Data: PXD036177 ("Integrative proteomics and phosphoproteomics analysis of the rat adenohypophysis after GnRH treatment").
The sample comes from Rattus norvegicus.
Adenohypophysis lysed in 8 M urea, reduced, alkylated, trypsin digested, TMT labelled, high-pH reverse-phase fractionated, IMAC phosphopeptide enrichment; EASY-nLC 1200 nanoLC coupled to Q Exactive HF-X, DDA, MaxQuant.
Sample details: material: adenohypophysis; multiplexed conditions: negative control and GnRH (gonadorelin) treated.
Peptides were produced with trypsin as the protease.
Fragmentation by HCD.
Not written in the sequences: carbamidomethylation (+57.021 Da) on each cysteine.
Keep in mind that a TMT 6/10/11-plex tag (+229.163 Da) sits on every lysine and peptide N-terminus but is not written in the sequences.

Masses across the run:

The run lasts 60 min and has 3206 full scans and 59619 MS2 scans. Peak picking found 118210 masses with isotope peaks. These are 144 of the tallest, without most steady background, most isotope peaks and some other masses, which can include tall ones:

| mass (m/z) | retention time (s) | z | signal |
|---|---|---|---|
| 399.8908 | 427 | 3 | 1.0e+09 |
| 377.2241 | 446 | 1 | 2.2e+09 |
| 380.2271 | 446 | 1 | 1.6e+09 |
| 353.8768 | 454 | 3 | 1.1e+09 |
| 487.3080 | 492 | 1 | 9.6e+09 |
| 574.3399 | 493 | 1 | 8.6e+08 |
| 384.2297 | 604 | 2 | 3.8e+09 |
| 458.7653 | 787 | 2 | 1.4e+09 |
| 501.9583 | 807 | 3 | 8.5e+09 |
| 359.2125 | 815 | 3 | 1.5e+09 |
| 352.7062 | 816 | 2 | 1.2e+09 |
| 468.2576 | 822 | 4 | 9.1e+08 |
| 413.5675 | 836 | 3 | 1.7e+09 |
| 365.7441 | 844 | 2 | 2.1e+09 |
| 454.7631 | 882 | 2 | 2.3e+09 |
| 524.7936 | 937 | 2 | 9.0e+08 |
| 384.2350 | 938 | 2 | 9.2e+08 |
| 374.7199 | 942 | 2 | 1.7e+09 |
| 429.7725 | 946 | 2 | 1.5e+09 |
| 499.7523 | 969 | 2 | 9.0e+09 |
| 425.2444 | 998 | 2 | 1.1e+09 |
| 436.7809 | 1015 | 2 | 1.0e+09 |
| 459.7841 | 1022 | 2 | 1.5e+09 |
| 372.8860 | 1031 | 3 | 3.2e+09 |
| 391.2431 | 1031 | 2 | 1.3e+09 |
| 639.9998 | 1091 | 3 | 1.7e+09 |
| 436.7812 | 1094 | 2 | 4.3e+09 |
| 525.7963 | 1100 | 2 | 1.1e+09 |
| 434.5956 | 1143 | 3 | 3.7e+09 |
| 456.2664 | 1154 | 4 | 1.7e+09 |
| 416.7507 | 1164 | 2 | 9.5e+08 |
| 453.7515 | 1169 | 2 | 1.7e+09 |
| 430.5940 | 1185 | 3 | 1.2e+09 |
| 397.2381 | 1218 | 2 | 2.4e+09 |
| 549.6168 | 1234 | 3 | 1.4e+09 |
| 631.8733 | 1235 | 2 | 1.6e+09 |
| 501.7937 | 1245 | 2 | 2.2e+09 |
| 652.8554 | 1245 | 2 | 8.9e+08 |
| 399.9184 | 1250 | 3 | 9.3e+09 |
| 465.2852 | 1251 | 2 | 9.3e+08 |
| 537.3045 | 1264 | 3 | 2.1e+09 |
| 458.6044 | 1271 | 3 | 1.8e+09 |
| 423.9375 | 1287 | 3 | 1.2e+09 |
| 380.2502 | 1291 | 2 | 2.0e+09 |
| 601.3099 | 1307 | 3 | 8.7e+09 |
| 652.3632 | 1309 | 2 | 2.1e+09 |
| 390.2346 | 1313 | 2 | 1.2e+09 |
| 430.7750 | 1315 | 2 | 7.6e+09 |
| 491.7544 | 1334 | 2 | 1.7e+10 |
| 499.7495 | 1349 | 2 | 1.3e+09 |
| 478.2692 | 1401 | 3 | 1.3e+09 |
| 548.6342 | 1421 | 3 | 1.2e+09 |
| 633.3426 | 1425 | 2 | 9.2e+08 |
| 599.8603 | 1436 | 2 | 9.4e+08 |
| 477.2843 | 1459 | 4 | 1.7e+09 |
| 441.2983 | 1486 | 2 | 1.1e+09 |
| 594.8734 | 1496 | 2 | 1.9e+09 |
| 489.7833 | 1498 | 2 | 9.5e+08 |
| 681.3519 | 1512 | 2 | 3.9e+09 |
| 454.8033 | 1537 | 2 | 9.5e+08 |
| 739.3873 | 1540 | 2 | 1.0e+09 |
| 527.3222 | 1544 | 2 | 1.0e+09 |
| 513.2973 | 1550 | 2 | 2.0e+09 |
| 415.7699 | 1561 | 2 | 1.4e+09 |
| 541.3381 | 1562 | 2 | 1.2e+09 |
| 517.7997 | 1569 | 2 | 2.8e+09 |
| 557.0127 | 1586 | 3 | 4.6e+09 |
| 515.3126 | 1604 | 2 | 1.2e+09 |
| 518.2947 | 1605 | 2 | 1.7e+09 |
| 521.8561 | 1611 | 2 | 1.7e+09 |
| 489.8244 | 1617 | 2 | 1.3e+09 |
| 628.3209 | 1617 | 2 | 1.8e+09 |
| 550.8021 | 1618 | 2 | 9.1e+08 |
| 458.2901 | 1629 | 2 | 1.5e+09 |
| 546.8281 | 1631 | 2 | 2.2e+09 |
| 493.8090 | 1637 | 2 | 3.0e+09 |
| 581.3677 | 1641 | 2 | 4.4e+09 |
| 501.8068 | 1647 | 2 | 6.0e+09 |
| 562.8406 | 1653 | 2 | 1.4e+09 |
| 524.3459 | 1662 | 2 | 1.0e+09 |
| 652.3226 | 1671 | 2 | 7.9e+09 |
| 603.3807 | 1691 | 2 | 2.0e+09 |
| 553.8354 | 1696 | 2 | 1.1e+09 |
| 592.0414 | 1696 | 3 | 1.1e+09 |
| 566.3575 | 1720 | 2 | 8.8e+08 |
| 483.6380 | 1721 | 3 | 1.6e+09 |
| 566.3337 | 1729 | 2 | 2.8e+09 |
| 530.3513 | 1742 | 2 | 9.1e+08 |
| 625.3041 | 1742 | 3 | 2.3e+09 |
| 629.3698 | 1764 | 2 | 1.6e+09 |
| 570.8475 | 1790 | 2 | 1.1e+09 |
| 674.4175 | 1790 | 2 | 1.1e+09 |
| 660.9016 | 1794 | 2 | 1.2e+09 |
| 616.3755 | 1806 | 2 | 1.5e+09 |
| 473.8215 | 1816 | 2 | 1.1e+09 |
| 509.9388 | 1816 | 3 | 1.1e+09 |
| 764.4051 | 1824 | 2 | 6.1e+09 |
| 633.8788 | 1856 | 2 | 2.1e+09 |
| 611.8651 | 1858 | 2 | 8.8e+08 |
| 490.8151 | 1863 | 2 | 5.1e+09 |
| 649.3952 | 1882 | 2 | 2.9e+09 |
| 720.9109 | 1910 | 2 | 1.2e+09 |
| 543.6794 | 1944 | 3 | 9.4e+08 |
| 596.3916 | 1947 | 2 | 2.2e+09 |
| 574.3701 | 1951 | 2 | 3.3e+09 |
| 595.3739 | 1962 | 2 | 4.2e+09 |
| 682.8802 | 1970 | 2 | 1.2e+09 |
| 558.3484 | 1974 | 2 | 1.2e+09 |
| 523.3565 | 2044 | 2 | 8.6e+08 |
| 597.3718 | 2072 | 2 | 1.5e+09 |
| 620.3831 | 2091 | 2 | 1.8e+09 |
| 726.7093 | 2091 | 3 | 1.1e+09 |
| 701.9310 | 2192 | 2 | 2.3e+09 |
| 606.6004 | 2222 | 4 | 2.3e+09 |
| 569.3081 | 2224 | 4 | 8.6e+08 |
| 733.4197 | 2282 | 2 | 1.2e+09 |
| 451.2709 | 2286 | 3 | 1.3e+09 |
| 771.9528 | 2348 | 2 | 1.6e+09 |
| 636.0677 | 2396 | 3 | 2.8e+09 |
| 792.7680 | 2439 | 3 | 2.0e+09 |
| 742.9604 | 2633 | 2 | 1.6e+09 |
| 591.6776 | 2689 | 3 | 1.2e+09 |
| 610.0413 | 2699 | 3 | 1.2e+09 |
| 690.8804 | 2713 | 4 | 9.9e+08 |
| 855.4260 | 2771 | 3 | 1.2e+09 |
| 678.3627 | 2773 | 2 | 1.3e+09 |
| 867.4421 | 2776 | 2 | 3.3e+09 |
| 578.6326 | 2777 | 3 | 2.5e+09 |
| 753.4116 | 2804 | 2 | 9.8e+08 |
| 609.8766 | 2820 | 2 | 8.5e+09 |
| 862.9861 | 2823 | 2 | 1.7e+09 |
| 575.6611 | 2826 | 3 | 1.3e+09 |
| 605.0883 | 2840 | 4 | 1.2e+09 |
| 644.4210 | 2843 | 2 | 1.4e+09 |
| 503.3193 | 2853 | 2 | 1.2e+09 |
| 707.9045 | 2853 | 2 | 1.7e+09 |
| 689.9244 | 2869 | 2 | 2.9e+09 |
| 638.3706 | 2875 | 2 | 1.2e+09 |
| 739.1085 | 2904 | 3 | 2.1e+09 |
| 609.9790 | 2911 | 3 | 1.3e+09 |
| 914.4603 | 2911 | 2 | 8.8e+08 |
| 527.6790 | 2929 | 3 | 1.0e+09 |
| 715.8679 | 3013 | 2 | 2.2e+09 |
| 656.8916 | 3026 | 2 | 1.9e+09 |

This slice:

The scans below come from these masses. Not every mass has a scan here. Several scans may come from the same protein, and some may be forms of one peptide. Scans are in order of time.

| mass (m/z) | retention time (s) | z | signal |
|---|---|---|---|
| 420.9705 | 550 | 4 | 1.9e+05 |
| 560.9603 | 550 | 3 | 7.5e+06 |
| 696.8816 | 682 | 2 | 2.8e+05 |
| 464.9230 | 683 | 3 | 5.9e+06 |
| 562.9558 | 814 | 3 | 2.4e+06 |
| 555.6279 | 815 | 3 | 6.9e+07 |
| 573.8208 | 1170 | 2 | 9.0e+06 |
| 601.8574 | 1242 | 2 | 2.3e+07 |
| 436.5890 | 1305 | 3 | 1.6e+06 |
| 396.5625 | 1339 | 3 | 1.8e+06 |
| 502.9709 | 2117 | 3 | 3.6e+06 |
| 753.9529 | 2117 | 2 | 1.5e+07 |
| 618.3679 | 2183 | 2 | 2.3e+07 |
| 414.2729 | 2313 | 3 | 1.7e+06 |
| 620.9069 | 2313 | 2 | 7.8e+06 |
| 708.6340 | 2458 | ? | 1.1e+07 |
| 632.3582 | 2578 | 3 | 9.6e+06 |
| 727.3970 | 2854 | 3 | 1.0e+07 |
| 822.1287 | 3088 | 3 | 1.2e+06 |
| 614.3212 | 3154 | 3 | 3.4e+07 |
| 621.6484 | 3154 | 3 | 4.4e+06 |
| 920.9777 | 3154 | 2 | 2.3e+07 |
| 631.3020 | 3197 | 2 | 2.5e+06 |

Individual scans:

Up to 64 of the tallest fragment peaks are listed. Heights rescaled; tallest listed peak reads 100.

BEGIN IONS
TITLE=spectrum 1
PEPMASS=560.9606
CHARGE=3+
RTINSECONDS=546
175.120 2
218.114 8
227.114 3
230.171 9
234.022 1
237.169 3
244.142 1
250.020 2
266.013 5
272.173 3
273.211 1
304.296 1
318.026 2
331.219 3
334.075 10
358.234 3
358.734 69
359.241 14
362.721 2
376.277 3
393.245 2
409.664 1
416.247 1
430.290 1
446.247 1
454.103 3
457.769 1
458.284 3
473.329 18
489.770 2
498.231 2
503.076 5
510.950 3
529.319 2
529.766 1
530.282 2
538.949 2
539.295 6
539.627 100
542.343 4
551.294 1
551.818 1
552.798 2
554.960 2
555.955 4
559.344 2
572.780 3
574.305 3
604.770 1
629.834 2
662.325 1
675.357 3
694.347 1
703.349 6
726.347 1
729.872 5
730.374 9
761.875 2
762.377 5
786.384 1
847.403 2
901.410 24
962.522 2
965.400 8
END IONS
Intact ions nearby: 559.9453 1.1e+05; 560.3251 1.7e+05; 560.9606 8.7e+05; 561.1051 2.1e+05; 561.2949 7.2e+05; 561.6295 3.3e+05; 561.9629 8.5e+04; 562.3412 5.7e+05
Top candidate: ESQEM[+15.9949]DSRPK (0.99)
From: Adaptin ear-binding coat-associated protein 1 (Necap1, P69682)
Fragment annotation: 376.277 y1, 473.329 y2, 237.169 y2 2+, 358.734 y4 2+, 416.247 y5 2+, 489.770 y6 2+, 446.247 b2, 574.305 b3, 703.349 b4, 965.400 b6, 604.770 b8 2+, 457.769 y6-CH4SO 2+, 786.384 b5-CH4SO, 901.410 b6-CH4SO, 331.219 a1, 675.357 a4, 539.627 p-CH4SO 3+, 554.960 p-H2O 3+, 230.171 cleaved tag

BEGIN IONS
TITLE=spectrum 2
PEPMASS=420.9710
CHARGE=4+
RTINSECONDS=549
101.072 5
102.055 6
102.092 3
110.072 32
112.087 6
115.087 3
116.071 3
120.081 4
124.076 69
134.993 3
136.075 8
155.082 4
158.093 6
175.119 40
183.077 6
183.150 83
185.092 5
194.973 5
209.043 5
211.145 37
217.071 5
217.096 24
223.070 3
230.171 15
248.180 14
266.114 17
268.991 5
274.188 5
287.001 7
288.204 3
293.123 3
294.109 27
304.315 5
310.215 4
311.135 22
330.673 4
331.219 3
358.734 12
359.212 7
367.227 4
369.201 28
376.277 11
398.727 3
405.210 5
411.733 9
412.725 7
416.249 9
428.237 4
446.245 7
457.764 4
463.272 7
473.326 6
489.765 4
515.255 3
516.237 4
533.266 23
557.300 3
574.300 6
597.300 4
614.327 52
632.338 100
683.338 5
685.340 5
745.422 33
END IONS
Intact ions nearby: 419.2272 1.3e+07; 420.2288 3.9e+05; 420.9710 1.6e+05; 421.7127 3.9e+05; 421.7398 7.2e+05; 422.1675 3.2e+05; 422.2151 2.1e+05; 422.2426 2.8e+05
The same neutral mass as scan 1, at another charge and at about the same time. Shared peaks include that scan's b2, b3, y1, y2, y4 2+, y5 2+ and y6 2+.
Top candidate: ESQEM[+15.9949]DSRPK (0.90)
From: Adaptin ear-binding coat-associated protein 1 (Necap1, P69682)
Fragment annotation: 376.277 y1, 473.326 y2, 358.734 y4 2+, 416.249 y5 2+, 489.765 y6 2+, 359.212 b1, 446.245 b2, 574.300 b3, 457.764 y6-CH4SO 2+, 428.237 b2-H2O, 685.340 b4-H2O, 331.219 a1, 101.072 imm(Q), 102.055 imm(E), 112.087 imm(R-NH3), 230.171 cleaved tag

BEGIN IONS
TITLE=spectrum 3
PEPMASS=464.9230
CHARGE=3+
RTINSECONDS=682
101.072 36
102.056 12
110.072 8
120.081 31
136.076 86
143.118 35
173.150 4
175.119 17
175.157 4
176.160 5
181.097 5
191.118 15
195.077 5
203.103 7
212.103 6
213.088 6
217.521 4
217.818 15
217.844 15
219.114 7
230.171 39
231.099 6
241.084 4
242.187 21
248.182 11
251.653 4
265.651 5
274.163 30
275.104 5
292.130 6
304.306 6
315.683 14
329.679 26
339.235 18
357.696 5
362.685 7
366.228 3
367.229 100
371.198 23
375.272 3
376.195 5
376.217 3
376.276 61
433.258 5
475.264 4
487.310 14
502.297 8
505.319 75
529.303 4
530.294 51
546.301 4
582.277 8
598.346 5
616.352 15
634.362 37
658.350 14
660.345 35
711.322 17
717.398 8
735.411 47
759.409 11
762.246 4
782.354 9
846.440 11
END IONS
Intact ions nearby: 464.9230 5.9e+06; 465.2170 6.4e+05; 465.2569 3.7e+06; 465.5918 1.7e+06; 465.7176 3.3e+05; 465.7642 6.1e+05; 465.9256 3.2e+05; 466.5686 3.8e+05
Top candidate: HYQTEEK (0.99)
From: General transcription factor IIF subunit 2 (Gtf2f2, Q01750)
Fragment annotation: 376.276 y1, 505.319 y2, 634.362 y3, 735.411 y4, 367.229 b1, 530.294 b2, 265.651 b2 2+, 658.350 b3, 329.679 b3 2+, 487.310 y2-H2O, 616.352 y3-H2O, 717.398 y4-H2O, 846.440 y5-NH3, 371.198 b4-H2O 2+, 339.235 a1, 502.297 a2, 203.103 internal-TE-CO, 213.088 internal-TE-H2O, 231.099 internal-TE, 292.130 internal-YQ, 101.072 imm(Q), 102.056 imm(E), 110.072 imm(H), 136.076 imm(Y), 230.171 cleaved tag

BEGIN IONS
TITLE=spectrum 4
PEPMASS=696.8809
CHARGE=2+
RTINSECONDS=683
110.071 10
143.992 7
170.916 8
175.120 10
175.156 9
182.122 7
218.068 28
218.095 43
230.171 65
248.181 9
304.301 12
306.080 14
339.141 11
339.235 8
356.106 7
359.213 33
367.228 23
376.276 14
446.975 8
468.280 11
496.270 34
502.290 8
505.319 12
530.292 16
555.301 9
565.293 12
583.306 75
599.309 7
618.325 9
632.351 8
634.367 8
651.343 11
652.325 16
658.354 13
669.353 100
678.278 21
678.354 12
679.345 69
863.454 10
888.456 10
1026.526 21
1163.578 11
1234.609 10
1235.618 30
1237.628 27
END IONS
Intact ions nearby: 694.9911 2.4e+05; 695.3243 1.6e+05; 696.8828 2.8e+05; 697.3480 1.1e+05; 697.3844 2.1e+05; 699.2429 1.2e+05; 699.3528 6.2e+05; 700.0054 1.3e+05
Same neutral mass as scan 3, in a different charge state and at about the same time. Shared peaks include that scan's b1, b2, b3, y1, y2 and y3.
Top candidate: HYQTEEK (0.99)
From: General transcription factor IIF subunit 2 (Gtf2f2, Q01750)
Fragment annotation: 376.276 y1, 505.319 y2, 634.367 y3, 863.454 y5, 1026.526 y6, 367.228 b1, 530.292 b2, 658.354 b3, 888.456 b5, 339.235 a1, 502.290 a2, 110.071 imm(H), 230.171 cleaved tag

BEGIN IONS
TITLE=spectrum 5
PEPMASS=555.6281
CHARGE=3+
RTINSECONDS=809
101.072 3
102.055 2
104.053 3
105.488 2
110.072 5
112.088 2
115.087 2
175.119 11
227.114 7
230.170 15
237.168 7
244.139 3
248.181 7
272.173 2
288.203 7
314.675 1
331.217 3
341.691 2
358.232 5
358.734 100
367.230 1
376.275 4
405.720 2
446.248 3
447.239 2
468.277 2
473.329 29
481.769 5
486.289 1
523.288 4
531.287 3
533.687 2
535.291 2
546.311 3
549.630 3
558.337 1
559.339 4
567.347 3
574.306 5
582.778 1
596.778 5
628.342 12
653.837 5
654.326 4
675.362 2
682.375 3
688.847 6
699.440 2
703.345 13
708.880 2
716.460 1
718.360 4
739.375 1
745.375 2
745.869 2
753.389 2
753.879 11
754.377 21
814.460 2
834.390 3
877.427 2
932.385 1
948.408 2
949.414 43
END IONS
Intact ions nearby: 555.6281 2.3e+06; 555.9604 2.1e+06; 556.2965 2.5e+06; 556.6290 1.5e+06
Relative to scan 2, this peptide measures about 15.99 Da lighter. The peaks in common include scan 2's b2, b3, y1, y2 and y4 2+. Shifted by that mass, divided by the ion's charge: scan 2's y6 2+ to 481.769.
Top candidate: ESQEMDSRPK (0.99)
From: Adaptin ear-binding coat-associated protein 1 (Necap1, P69682)
Fragment annotation: 376.275 y1, 473.329 y2, 237.168 y2 2+, 716.460 y4, 358.734 y4 2+, 481.769 y6 2+, 653.837 y9 2+, 446.248 b2, 574.306 b3, 703.345 b4, 834.390 b5, 949.414 b6, 596.778 b8 2+, 699.440 y4-NH3, 814.460 y5-NH3, 932.385 b6-NH3, 331.217 a1, 546.311 a3, 549.630 p-H2O 3+, 244.139 internal-SR, 101.072 imm(Q), 102.055 imm(E), 104.053 imm(M), 112.088 imm(R-NH3), 230.170 cleaved tag

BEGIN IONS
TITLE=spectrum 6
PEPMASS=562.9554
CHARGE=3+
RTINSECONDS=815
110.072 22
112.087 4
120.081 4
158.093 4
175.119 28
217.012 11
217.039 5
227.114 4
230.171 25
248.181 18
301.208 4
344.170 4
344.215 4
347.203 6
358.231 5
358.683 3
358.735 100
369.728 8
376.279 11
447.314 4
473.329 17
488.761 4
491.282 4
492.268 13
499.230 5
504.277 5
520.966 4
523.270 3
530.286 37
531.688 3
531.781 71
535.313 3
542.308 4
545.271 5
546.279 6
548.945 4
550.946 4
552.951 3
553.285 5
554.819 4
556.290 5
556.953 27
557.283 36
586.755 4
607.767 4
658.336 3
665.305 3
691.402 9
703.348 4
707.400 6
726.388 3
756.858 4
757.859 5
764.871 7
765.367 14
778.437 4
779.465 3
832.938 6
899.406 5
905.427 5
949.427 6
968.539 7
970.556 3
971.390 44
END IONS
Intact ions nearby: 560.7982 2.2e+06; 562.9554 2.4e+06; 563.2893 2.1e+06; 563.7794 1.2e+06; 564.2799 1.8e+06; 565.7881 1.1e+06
Relative to scan 5, the neutral mass is about 21.98 Da heavier. The peaks in common include scan 5's b4, y1, y2 and y4 2+. Moved by the same mass, divided by the ion's charge: scan 5's b6 to 971.390, b8 2+ to 607.767.
Top candidate: ESQEMDSRPK with a sodium ion in place of a proton (+21.982 Da); the site is not settled (0.85)
From: Adaptin ear-binding coat-associated protein 1 (Necap1, P69682)
Fragment annotation: 376.279 y1, 473.329 y2, 358.735 y4 2+, 557.283 y7 2+, 703.348 b4, 971.390 b6, 607.767 b8 2+, 556.290 b3-H2O, 556.953 p-H2O 3+, 112.087 imm(R-NH3), 230.171 cleaved tag

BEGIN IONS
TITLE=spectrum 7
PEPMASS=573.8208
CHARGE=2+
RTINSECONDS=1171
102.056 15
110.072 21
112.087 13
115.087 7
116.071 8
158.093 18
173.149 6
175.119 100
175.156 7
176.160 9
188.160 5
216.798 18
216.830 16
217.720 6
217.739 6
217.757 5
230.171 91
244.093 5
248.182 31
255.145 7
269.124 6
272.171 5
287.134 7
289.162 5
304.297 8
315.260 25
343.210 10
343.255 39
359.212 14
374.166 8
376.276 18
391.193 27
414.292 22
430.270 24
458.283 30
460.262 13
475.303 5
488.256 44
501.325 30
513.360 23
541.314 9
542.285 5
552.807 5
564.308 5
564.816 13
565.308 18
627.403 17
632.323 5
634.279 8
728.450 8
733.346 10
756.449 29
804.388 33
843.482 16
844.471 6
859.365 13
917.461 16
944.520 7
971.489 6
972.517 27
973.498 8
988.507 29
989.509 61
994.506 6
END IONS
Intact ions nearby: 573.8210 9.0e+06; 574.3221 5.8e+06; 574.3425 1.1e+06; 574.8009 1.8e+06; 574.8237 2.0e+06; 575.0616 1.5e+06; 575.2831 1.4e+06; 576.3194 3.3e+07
Top candidate: LAVNESER (0.99)
From: Alpha/beta-tubulin-N-acetyltransferase 9 (Nat9, F7FH79)
Fragment annotation: 175.119 y1, 391.193 y3, 634.279 y5, 733.346 y6, 804.388 y7, 343.255 b1, 414.292 b2, 513.360 b3, 627.403 b4, 756.449 b5, 843.482 b6, 972.517 b7, 158.093 y1-NH3, 287.134 y2-NH3, 374.166 y3-NH3, 315.260 a1, 728.450 a5, 944.520 a7, 564.816 p-H2O 2+, 565.308 p-NH3 2+, 102.056 imm(E), 112.087 imm(R-NH3), 230.171 cleaved tag

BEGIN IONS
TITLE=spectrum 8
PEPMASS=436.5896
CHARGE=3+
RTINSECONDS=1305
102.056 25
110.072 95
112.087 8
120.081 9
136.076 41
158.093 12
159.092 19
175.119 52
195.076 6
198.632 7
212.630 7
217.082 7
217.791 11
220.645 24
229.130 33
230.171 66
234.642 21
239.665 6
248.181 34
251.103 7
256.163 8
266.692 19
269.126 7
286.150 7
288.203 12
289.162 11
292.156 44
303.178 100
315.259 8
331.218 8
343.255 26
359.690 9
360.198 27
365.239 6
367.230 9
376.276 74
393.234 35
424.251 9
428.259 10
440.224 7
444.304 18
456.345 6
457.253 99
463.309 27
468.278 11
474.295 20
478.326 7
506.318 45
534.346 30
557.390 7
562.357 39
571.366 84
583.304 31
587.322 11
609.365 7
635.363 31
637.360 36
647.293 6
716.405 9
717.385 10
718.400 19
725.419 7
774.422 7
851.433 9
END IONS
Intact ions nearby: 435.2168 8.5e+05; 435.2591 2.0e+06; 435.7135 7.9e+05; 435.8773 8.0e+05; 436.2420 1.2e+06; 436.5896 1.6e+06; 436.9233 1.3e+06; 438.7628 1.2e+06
Top candidate: IMYHASK (0.99)
From: Tyrosine-protein kinase CSK (Csk, P32577)
Fragment annotation: 376.276 y1, 463.309 y2, 534.346 y3, 343.255 b1, 474.295 b2, 637.360 b3, 774.422 b4, 315.259 a1, 609.365 a3, 110.072 imm(H), 136.076 imm(Y), 230.171 cleaved tag

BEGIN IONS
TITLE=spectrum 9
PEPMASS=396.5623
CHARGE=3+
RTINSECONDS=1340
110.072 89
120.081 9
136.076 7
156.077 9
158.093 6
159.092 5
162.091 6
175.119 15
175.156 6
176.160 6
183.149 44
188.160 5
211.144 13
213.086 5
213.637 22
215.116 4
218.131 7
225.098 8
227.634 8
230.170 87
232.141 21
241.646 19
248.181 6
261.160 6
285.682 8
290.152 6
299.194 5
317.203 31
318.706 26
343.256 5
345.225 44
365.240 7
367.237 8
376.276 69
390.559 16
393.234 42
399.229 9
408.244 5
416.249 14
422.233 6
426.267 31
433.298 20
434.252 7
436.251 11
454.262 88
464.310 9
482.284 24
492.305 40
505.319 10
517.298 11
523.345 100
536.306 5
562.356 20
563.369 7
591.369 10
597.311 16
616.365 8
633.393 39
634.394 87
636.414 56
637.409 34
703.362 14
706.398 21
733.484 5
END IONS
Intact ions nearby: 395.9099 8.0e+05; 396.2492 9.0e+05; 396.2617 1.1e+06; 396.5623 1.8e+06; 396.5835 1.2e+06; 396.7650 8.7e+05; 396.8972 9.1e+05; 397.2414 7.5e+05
Top candidate: YVVN[+0.9840]HLGR (0.99)
From: NADH dehydrogenase [ubiquinone] 1 alpha subcomplex subunit 9, mitochondrial (Ndufa9, Q5BK63)
Fragment annotation: 175.119 y1, 232.141 y2, 345.225 y3, 482.284 y4, 241.646 y4 2+, 597.311 y5, 393.234 b1, 492.305 b2, 591.369 b3, 706.398 b4, 422.233 b5 2+, 158.093 y1-NH3, 215.116 y2-NH3, 365.240 a1, 464.310 a2, 390.559 p-H2O 3+, 110.072 imm(H), 136.076 imm(Y), 230.170 cleaved tag

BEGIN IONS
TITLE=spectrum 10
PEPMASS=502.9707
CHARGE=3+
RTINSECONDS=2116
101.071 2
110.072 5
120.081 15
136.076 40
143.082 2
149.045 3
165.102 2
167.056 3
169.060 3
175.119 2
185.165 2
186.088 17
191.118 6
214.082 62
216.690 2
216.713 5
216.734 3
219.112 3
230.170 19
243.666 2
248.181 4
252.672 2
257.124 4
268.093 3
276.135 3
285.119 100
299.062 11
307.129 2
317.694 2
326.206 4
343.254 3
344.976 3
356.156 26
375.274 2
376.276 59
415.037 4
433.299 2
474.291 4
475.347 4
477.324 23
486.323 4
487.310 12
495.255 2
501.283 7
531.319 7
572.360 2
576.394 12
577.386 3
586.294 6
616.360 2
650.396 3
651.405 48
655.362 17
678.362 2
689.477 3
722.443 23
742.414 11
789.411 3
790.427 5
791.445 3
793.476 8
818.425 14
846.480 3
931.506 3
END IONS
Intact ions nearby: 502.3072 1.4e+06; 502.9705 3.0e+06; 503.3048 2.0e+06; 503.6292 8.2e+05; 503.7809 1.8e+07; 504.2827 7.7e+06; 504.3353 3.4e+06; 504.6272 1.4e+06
Top candidate: AAEPGYLVTK (0.99)
From: Protocadherin gamma subfamily B, 7 (Pcdhgc5, A0A8I6G1R8)
Fragment annotation: 376.276 y1, 477.324 y2, 576.394 y3, 689.477 y4, 501.283 b3, 655.362 b5, 818.425 b6, 931.506 b7, 790.427 a6, 136.076 imm(Y), 230.170 cleaved tag

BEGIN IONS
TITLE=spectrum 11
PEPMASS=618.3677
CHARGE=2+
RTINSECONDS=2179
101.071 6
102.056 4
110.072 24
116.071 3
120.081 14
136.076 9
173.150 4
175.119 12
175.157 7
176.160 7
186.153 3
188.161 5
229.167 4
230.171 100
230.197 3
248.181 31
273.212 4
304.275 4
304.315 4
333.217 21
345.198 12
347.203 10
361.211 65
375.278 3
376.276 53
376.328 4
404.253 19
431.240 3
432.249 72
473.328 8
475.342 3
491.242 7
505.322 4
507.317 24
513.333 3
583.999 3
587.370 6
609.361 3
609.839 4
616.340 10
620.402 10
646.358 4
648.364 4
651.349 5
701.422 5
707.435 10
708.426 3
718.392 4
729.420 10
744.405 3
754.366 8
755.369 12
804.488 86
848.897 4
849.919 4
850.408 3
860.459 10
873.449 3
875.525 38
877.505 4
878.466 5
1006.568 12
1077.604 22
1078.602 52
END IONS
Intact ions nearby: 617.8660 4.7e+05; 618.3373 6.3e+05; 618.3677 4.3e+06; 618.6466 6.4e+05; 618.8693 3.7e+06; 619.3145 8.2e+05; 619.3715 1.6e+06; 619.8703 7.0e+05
Top candidate: MAPSIMK (0.99)
From: Syntenin-1 (Sdcbp, Q9JI92)
Fragment annotation: 376.276 y1, 507.317 y2, 620.402 y3, 707.435 y4, 804.488 y5, 875.525 y6, 361.211 b1, 432.249 b2, 616.340 b4, 729.420 b5, 860.459 b6, 333.217 a1, 404.253 a2, 701.422 a5, 609.361 p-H2O 2+, 230.171 cleaved tag

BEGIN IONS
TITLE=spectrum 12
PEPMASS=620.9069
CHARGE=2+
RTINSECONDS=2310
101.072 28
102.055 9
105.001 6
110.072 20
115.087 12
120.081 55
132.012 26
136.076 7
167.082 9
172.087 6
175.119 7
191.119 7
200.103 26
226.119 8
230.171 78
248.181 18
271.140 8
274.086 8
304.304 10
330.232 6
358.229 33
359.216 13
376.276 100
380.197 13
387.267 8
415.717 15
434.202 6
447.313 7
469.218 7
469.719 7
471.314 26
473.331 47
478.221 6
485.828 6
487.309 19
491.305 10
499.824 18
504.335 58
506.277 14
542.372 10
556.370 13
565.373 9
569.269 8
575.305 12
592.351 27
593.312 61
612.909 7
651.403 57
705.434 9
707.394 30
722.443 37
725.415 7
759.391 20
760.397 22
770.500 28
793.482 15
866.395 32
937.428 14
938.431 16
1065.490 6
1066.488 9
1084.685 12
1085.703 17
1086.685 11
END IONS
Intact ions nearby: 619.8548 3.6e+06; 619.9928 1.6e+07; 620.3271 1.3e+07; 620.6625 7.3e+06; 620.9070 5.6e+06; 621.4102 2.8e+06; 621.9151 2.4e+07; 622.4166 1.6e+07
Top candidate: QLPSIPK (0.90)
From: AKT-interacting protein (Aktip, Q5FVH4)
Fragment annotation: 376.276 y1, 473.331 y2, 770.500 y5, 358.229 b1, 471.314 b2, 330.232 a1, 101.072 imm(Q), 230.171 cleaved tag

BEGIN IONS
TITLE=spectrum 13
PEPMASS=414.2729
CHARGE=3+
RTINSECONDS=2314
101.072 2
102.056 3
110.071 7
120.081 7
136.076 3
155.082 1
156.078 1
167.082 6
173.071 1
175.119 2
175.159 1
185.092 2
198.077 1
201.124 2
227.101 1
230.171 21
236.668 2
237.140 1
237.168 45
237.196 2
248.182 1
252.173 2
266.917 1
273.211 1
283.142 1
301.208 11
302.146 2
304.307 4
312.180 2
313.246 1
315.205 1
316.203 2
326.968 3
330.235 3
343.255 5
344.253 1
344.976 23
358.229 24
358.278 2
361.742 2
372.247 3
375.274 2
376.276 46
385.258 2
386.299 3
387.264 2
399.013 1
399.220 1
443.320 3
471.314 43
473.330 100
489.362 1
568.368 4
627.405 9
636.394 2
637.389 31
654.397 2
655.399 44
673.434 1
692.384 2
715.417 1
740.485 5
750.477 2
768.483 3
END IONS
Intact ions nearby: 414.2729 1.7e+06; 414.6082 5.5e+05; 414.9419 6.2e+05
The same neutral mass as scan 12, at another charge and at about the same time. Recurring here: that scan's b1, b2, y1 and y2.
Top candidate: QLPSIPK (0.95)
From: AKT-interacting protein (Aktip, Q5FVH4)
Fragment annotation: 376.276 y1, 473.330 y2, 237.168 y2 2+, 358.229 b1, 471.314 b2, 568.368 b3, 655.399 b4, 768.483 b5, 637.389 b4-H2O, 750.477 b5-H2O, 330.235 a1, 443.320 a2, 627.405 a4, 740.485 a5, 167.082 internal-PS-H2O, 185.092 internal-PS, 201.124 internal-SI, 101.072 imm(Q), 230.171 cleaved tag

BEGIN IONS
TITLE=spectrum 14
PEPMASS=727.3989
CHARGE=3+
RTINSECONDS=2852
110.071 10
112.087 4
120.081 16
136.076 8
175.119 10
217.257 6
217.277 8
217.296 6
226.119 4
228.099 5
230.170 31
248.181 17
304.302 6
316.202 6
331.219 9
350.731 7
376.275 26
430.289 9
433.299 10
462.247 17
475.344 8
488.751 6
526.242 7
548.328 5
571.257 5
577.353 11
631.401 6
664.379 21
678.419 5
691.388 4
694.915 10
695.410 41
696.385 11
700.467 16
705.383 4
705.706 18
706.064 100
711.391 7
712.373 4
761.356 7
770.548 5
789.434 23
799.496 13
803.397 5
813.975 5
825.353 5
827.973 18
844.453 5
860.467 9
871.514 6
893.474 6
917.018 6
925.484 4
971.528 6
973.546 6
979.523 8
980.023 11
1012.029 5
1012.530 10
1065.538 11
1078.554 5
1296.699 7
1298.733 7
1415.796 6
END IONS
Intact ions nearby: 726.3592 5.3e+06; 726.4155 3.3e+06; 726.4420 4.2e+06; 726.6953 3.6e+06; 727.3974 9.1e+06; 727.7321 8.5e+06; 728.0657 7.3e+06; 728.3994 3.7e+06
Top candidate: TVFPDAIIIRPSDM[+15.9949]FGR (0.99)
From: NADH dehydrogenase [ubiquinone] 1 alpha subcomplex subunit 9, mitochondrial (Ndufa9, Q5BK63)
Fragment annotation: 175.119 y1, 526.242 y4, 825.353 y7, 696.385 y12 2+, 925.484 y16 2+, 331.219 b1, 430.289 b2, 577.353 b3, 789.434 b5, 860.467 b6, 973.546 b7, 678.419 b10 2+, 827.973 b13 2+, 462.247 y4-CH4SO, 761.356 y7-CH4SO, 664.379 y12-CH4SO 2+, 706.064 p-CH4SO 3+, 112.087 imm(R-NH3), 120.081 imm(F), 230.170 cleaved tag

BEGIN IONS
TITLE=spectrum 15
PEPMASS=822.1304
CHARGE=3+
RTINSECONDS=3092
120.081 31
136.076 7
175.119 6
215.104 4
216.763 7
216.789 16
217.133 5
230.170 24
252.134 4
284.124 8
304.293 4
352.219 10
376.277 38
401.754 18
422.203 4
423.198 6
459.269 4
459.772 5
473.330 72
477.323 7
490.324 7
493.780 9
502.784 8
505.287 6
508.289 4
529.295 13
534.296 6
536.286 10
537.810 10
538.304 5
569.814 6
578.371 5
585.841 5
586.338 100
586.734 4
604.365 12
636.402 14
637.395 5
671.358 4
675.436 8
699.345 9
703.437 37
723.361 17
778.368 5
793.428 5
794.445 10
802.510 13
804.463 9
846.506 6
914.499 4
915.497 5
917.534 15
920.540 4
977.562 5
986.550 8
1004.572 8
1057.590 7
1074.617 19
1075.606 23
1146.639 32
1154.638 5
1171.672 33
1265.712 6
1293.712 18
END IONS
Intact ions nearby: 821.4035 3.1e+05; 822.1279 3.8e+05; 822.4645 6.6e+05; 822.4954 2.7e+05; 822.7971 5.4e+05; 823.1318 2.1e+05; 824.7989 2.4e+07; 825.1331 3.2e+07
Top candidate: FLNVVDSAAFPPGGNLYPK (0.99)
From: Syntenin-1 (Sdcbp, Q9JI92)
Fragment annotation: 376.277 y1, 473.330 y2, 636.402 y3, 920.540 y6, 977.562 y7, 1074.617 y8, 537.810 y8 2+, 1171.672 y9, 586.338 y9 2+, 490.324 b2, 604.365 b3, 703.437 b4, 802.510 b5, 917.534 b6, 1004.572 b7, 1075.606 b8, 1146.639 b9, 1293.712 b10, 846.506 y5-NH3, 529.295 y8-NH3 2+, 1154.638 y9-NH3, 986.550 b7-H2O, 1057.590 b8-H2O, 1265.712 a10, 215.104 internal-VD, 252.134 internal-PPG, 423.198 internal-PPGGN, 536.286 internal-PPGGNL, 120.081 imm(F), 136.076 imm(Y), 230.170 cleaved tag

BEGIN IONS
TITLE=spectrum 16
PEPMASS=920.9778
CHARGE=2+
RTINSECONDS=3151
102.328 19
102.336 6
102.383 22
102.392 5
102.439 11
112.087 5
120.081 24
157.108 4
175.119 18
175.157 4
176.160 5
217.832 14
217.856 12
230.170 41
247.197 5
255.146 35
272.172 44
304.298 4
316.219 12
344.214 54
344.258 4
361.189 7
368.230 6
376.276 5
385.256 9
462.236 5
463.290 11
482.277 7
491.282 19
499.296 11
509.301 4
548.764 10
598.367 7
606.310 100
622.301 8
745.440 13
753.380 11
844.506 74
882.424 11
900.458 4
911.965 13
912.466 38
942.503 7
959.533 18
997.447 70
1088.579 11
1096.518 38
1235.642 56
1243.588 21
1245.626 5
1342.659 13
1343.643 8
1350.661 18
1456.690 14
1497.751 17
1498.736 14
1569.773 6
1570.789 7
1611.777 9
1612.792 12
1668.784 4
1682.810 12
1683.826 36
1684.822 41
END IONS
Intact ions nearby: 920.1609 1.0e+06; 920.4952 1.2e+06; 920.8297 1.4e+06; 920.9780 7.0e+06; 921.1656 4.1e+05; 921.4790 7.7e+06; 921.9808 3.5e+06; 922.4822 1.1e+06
Top candidate: NFDFEDVFVNIPR (0.99)
From: NADH dehydrogenase [ubiquinone] 1 alpha subcomplex subunit 9, mitochondrial (Ndufa9, Q5BK63)
Fragment annotation: 175.119 y1, 272.172 y2, 385.256 y3, 499.296 y4, 598.367 y5, 745.440 y6, 844.506 y7, 959.533 y8, 1088.579 y9, 1235.642 y10, 1350.661 y11, 1497.751 y12, 344.214 b1, 491.282 b2, 606.310 b3, 753.380 b4, 882.424 b5, 997.447 b6, 1096.518 b7, 1243.588 b8, 1342.659 b9, 1456.690 b10, 1569.773 b11, 157.108 y1-H2O, 255.146 y2-NH3, 368.230 y3-NH3, 482.277 y4-NH3, 942.503 y8-NH3, 316.219 a1, 463.290 a2, 911.965 p-H2O 2+, 912.466 p-NH3 2+, 361.189 internal-FVN, 112.087 imm(R-NH3), 120.081 imm(F), 230.170 cleaved tag, 1570.789 b11 iso1

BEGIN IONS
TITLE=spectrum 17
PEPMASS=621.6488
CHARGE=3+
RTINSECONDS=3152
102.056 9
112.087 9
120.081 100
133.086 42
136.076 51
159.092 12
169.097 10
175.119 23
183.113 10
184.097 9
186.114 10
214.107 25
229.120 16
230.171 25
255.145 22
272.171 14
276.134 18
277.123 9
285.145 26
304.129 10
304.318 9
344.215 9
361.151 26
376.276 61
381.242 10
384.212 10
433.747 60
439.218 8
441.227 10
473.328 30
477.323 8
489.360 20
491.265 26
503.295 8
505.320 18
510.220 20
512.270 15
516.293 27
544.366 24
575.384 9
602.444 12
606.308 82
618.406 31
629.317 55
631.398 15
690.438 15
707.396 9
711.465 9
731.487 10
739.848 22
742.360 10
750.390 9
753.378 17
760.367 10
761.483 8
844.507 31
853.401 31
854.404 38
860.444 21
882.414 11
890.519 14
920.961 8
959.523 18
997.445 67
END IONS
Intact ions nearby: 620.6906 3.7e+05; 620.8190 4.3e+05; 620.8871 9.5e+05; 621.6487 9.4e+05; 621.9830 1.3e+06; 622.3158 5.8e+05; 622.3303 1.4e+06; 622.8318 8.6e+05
Top candidate: unidentified

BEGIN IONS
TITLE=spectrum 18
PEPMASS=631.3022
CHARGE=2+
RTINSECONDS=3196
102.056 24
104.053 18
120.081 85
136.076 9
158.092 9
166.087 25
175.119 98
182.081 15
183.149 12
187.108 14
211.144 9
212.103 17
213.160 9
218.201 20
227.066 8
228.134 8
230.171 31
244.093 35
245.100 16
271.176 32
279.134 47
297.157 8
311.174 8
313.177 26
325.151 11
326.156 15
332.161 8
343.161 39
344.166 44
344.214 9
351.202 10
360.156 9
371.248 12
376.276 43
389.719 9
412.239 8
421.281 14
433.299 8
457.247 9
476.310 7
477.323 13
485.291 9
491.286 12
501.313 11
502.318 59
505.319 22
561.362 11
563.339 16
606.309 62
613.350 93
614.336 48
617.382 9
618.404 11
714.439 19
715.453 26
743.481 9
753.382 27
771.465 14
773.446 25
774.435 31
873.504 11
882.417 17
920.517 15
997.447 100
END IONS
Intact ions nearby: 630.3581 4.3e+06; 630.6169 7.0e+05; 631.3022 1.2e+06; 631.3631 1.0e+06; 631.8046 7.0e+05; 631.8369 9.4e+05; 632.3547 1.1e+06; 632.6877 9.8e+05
Against scan 16, this peptide measures about 579.35 Da lighter. Shared peaks include scan 16's b1, b2, b3, b4, b5 and b6. Moved by the same mass: that scan's y6 to 166.087 (y1 here).
Top candidate: NFDFEDVF (0.99)
From: NADH dehydrogenase [ubiquinone] 1 alpha subcomplex subunit 9, mitochondrial (Ndufa9, Q5BK63)
Fragment annotation: 166.087 y1, 344.214 b1, 491.286 b2, 606.309 b3, 753.382 b4, 882.417 b5, 997.447 b6, 102.056 imm(E), 120.081 imm(F), 230.171 cleaved tag

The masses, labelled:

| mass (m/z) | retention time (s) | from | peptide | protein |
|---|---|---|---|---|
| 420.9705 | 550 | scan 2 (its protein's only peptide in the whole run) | ESQEM[+15.9949]DSRPK | Necap1 (rests on one peptide) |
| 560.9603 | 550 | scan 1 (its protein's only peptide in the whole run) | ESQEM[+15.9949]DSRPK | Necap1 (rests on one peptide) |
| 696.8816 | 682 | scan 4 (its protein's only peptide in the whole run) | HYQTEEK | Gtf2f2 (rests on one peptide) |
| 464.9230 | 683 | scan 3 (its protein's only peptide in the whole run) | HYQTEEK | Gtf2f2 (rests on one peptide) |
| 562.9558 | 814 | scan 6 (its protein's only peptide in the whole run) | ESQEMDSRPK + a sodium ion in place of a proton (+21.982 Da) (site open) | Necap1 (rests on one peptide) |
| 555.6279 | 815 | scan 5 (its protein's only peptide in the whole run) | ESQEMDSRPK | Necap1 (rests on one peptide) |
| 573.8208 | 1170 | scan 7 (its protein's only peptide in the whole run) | LAVNESER | Nat9 (rests on one peptide) |
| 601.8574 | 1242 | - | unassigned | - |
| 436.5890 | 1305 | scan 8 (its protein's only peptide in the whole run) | IMYHASK | Csk (rests on one peptide) |
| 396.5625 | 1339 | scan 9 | YVVN[+0.9840]HLGR | Ndufa9 |
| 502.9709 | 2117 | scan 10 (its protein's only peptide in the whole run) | AAEPGYLVTK | Pcdhgc5 (rests on one peptide) |
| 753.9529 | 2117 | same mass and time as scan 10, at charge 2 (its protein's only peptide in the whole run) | AAEPGYLVTK | Pcdhgc5 (rests on one peptide) |
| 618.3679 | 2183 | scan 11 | MAPSIMK | Sdcbp |
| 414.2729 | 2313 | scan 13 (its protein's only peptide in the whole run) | QLPSIPK | Aktip (rests on one peptide) |
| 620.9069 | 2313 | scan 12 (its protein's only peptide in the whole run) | QLPSIPK | Aktip (rests on one peptide) |
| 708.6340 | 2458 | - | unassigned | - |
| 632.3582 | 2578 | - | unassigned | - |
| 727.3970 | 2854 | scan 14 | TVFPDAIIIRPSDM[+15.9949]FGR | Ndufa9 |
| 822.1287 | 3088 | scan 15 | FLNVVDSAAFPPGGNLYPK | Sdcbp |
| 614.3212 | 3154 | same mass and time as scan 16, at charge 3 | NFDFEDVFVNIPR | Ndufa9 |
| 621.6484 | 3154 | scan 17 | unassigned | - |
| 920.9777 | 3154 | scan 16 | NFDFEDVFVNIPR | Ndufa9 |
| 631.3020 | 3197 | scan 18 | NFDFEDVF | Ndufa9 |

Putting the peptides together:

- Scans 9, 14, 16 and 18: 4 peptides of NADH dehydrogenase [ubiquinone] 1 alpha subcomplex subunit 9, mitochondrial (Ndufa9, Q5BK63). These scans cover residues 68-75, 138-150 and 193-209 of its 377 residues.
- Scans 11 and 15: 2 peptides of Syntenin-1 (Sdcbp, Q9JI92). These scans cover residues 32-50 and 284-290 of its 300 residues.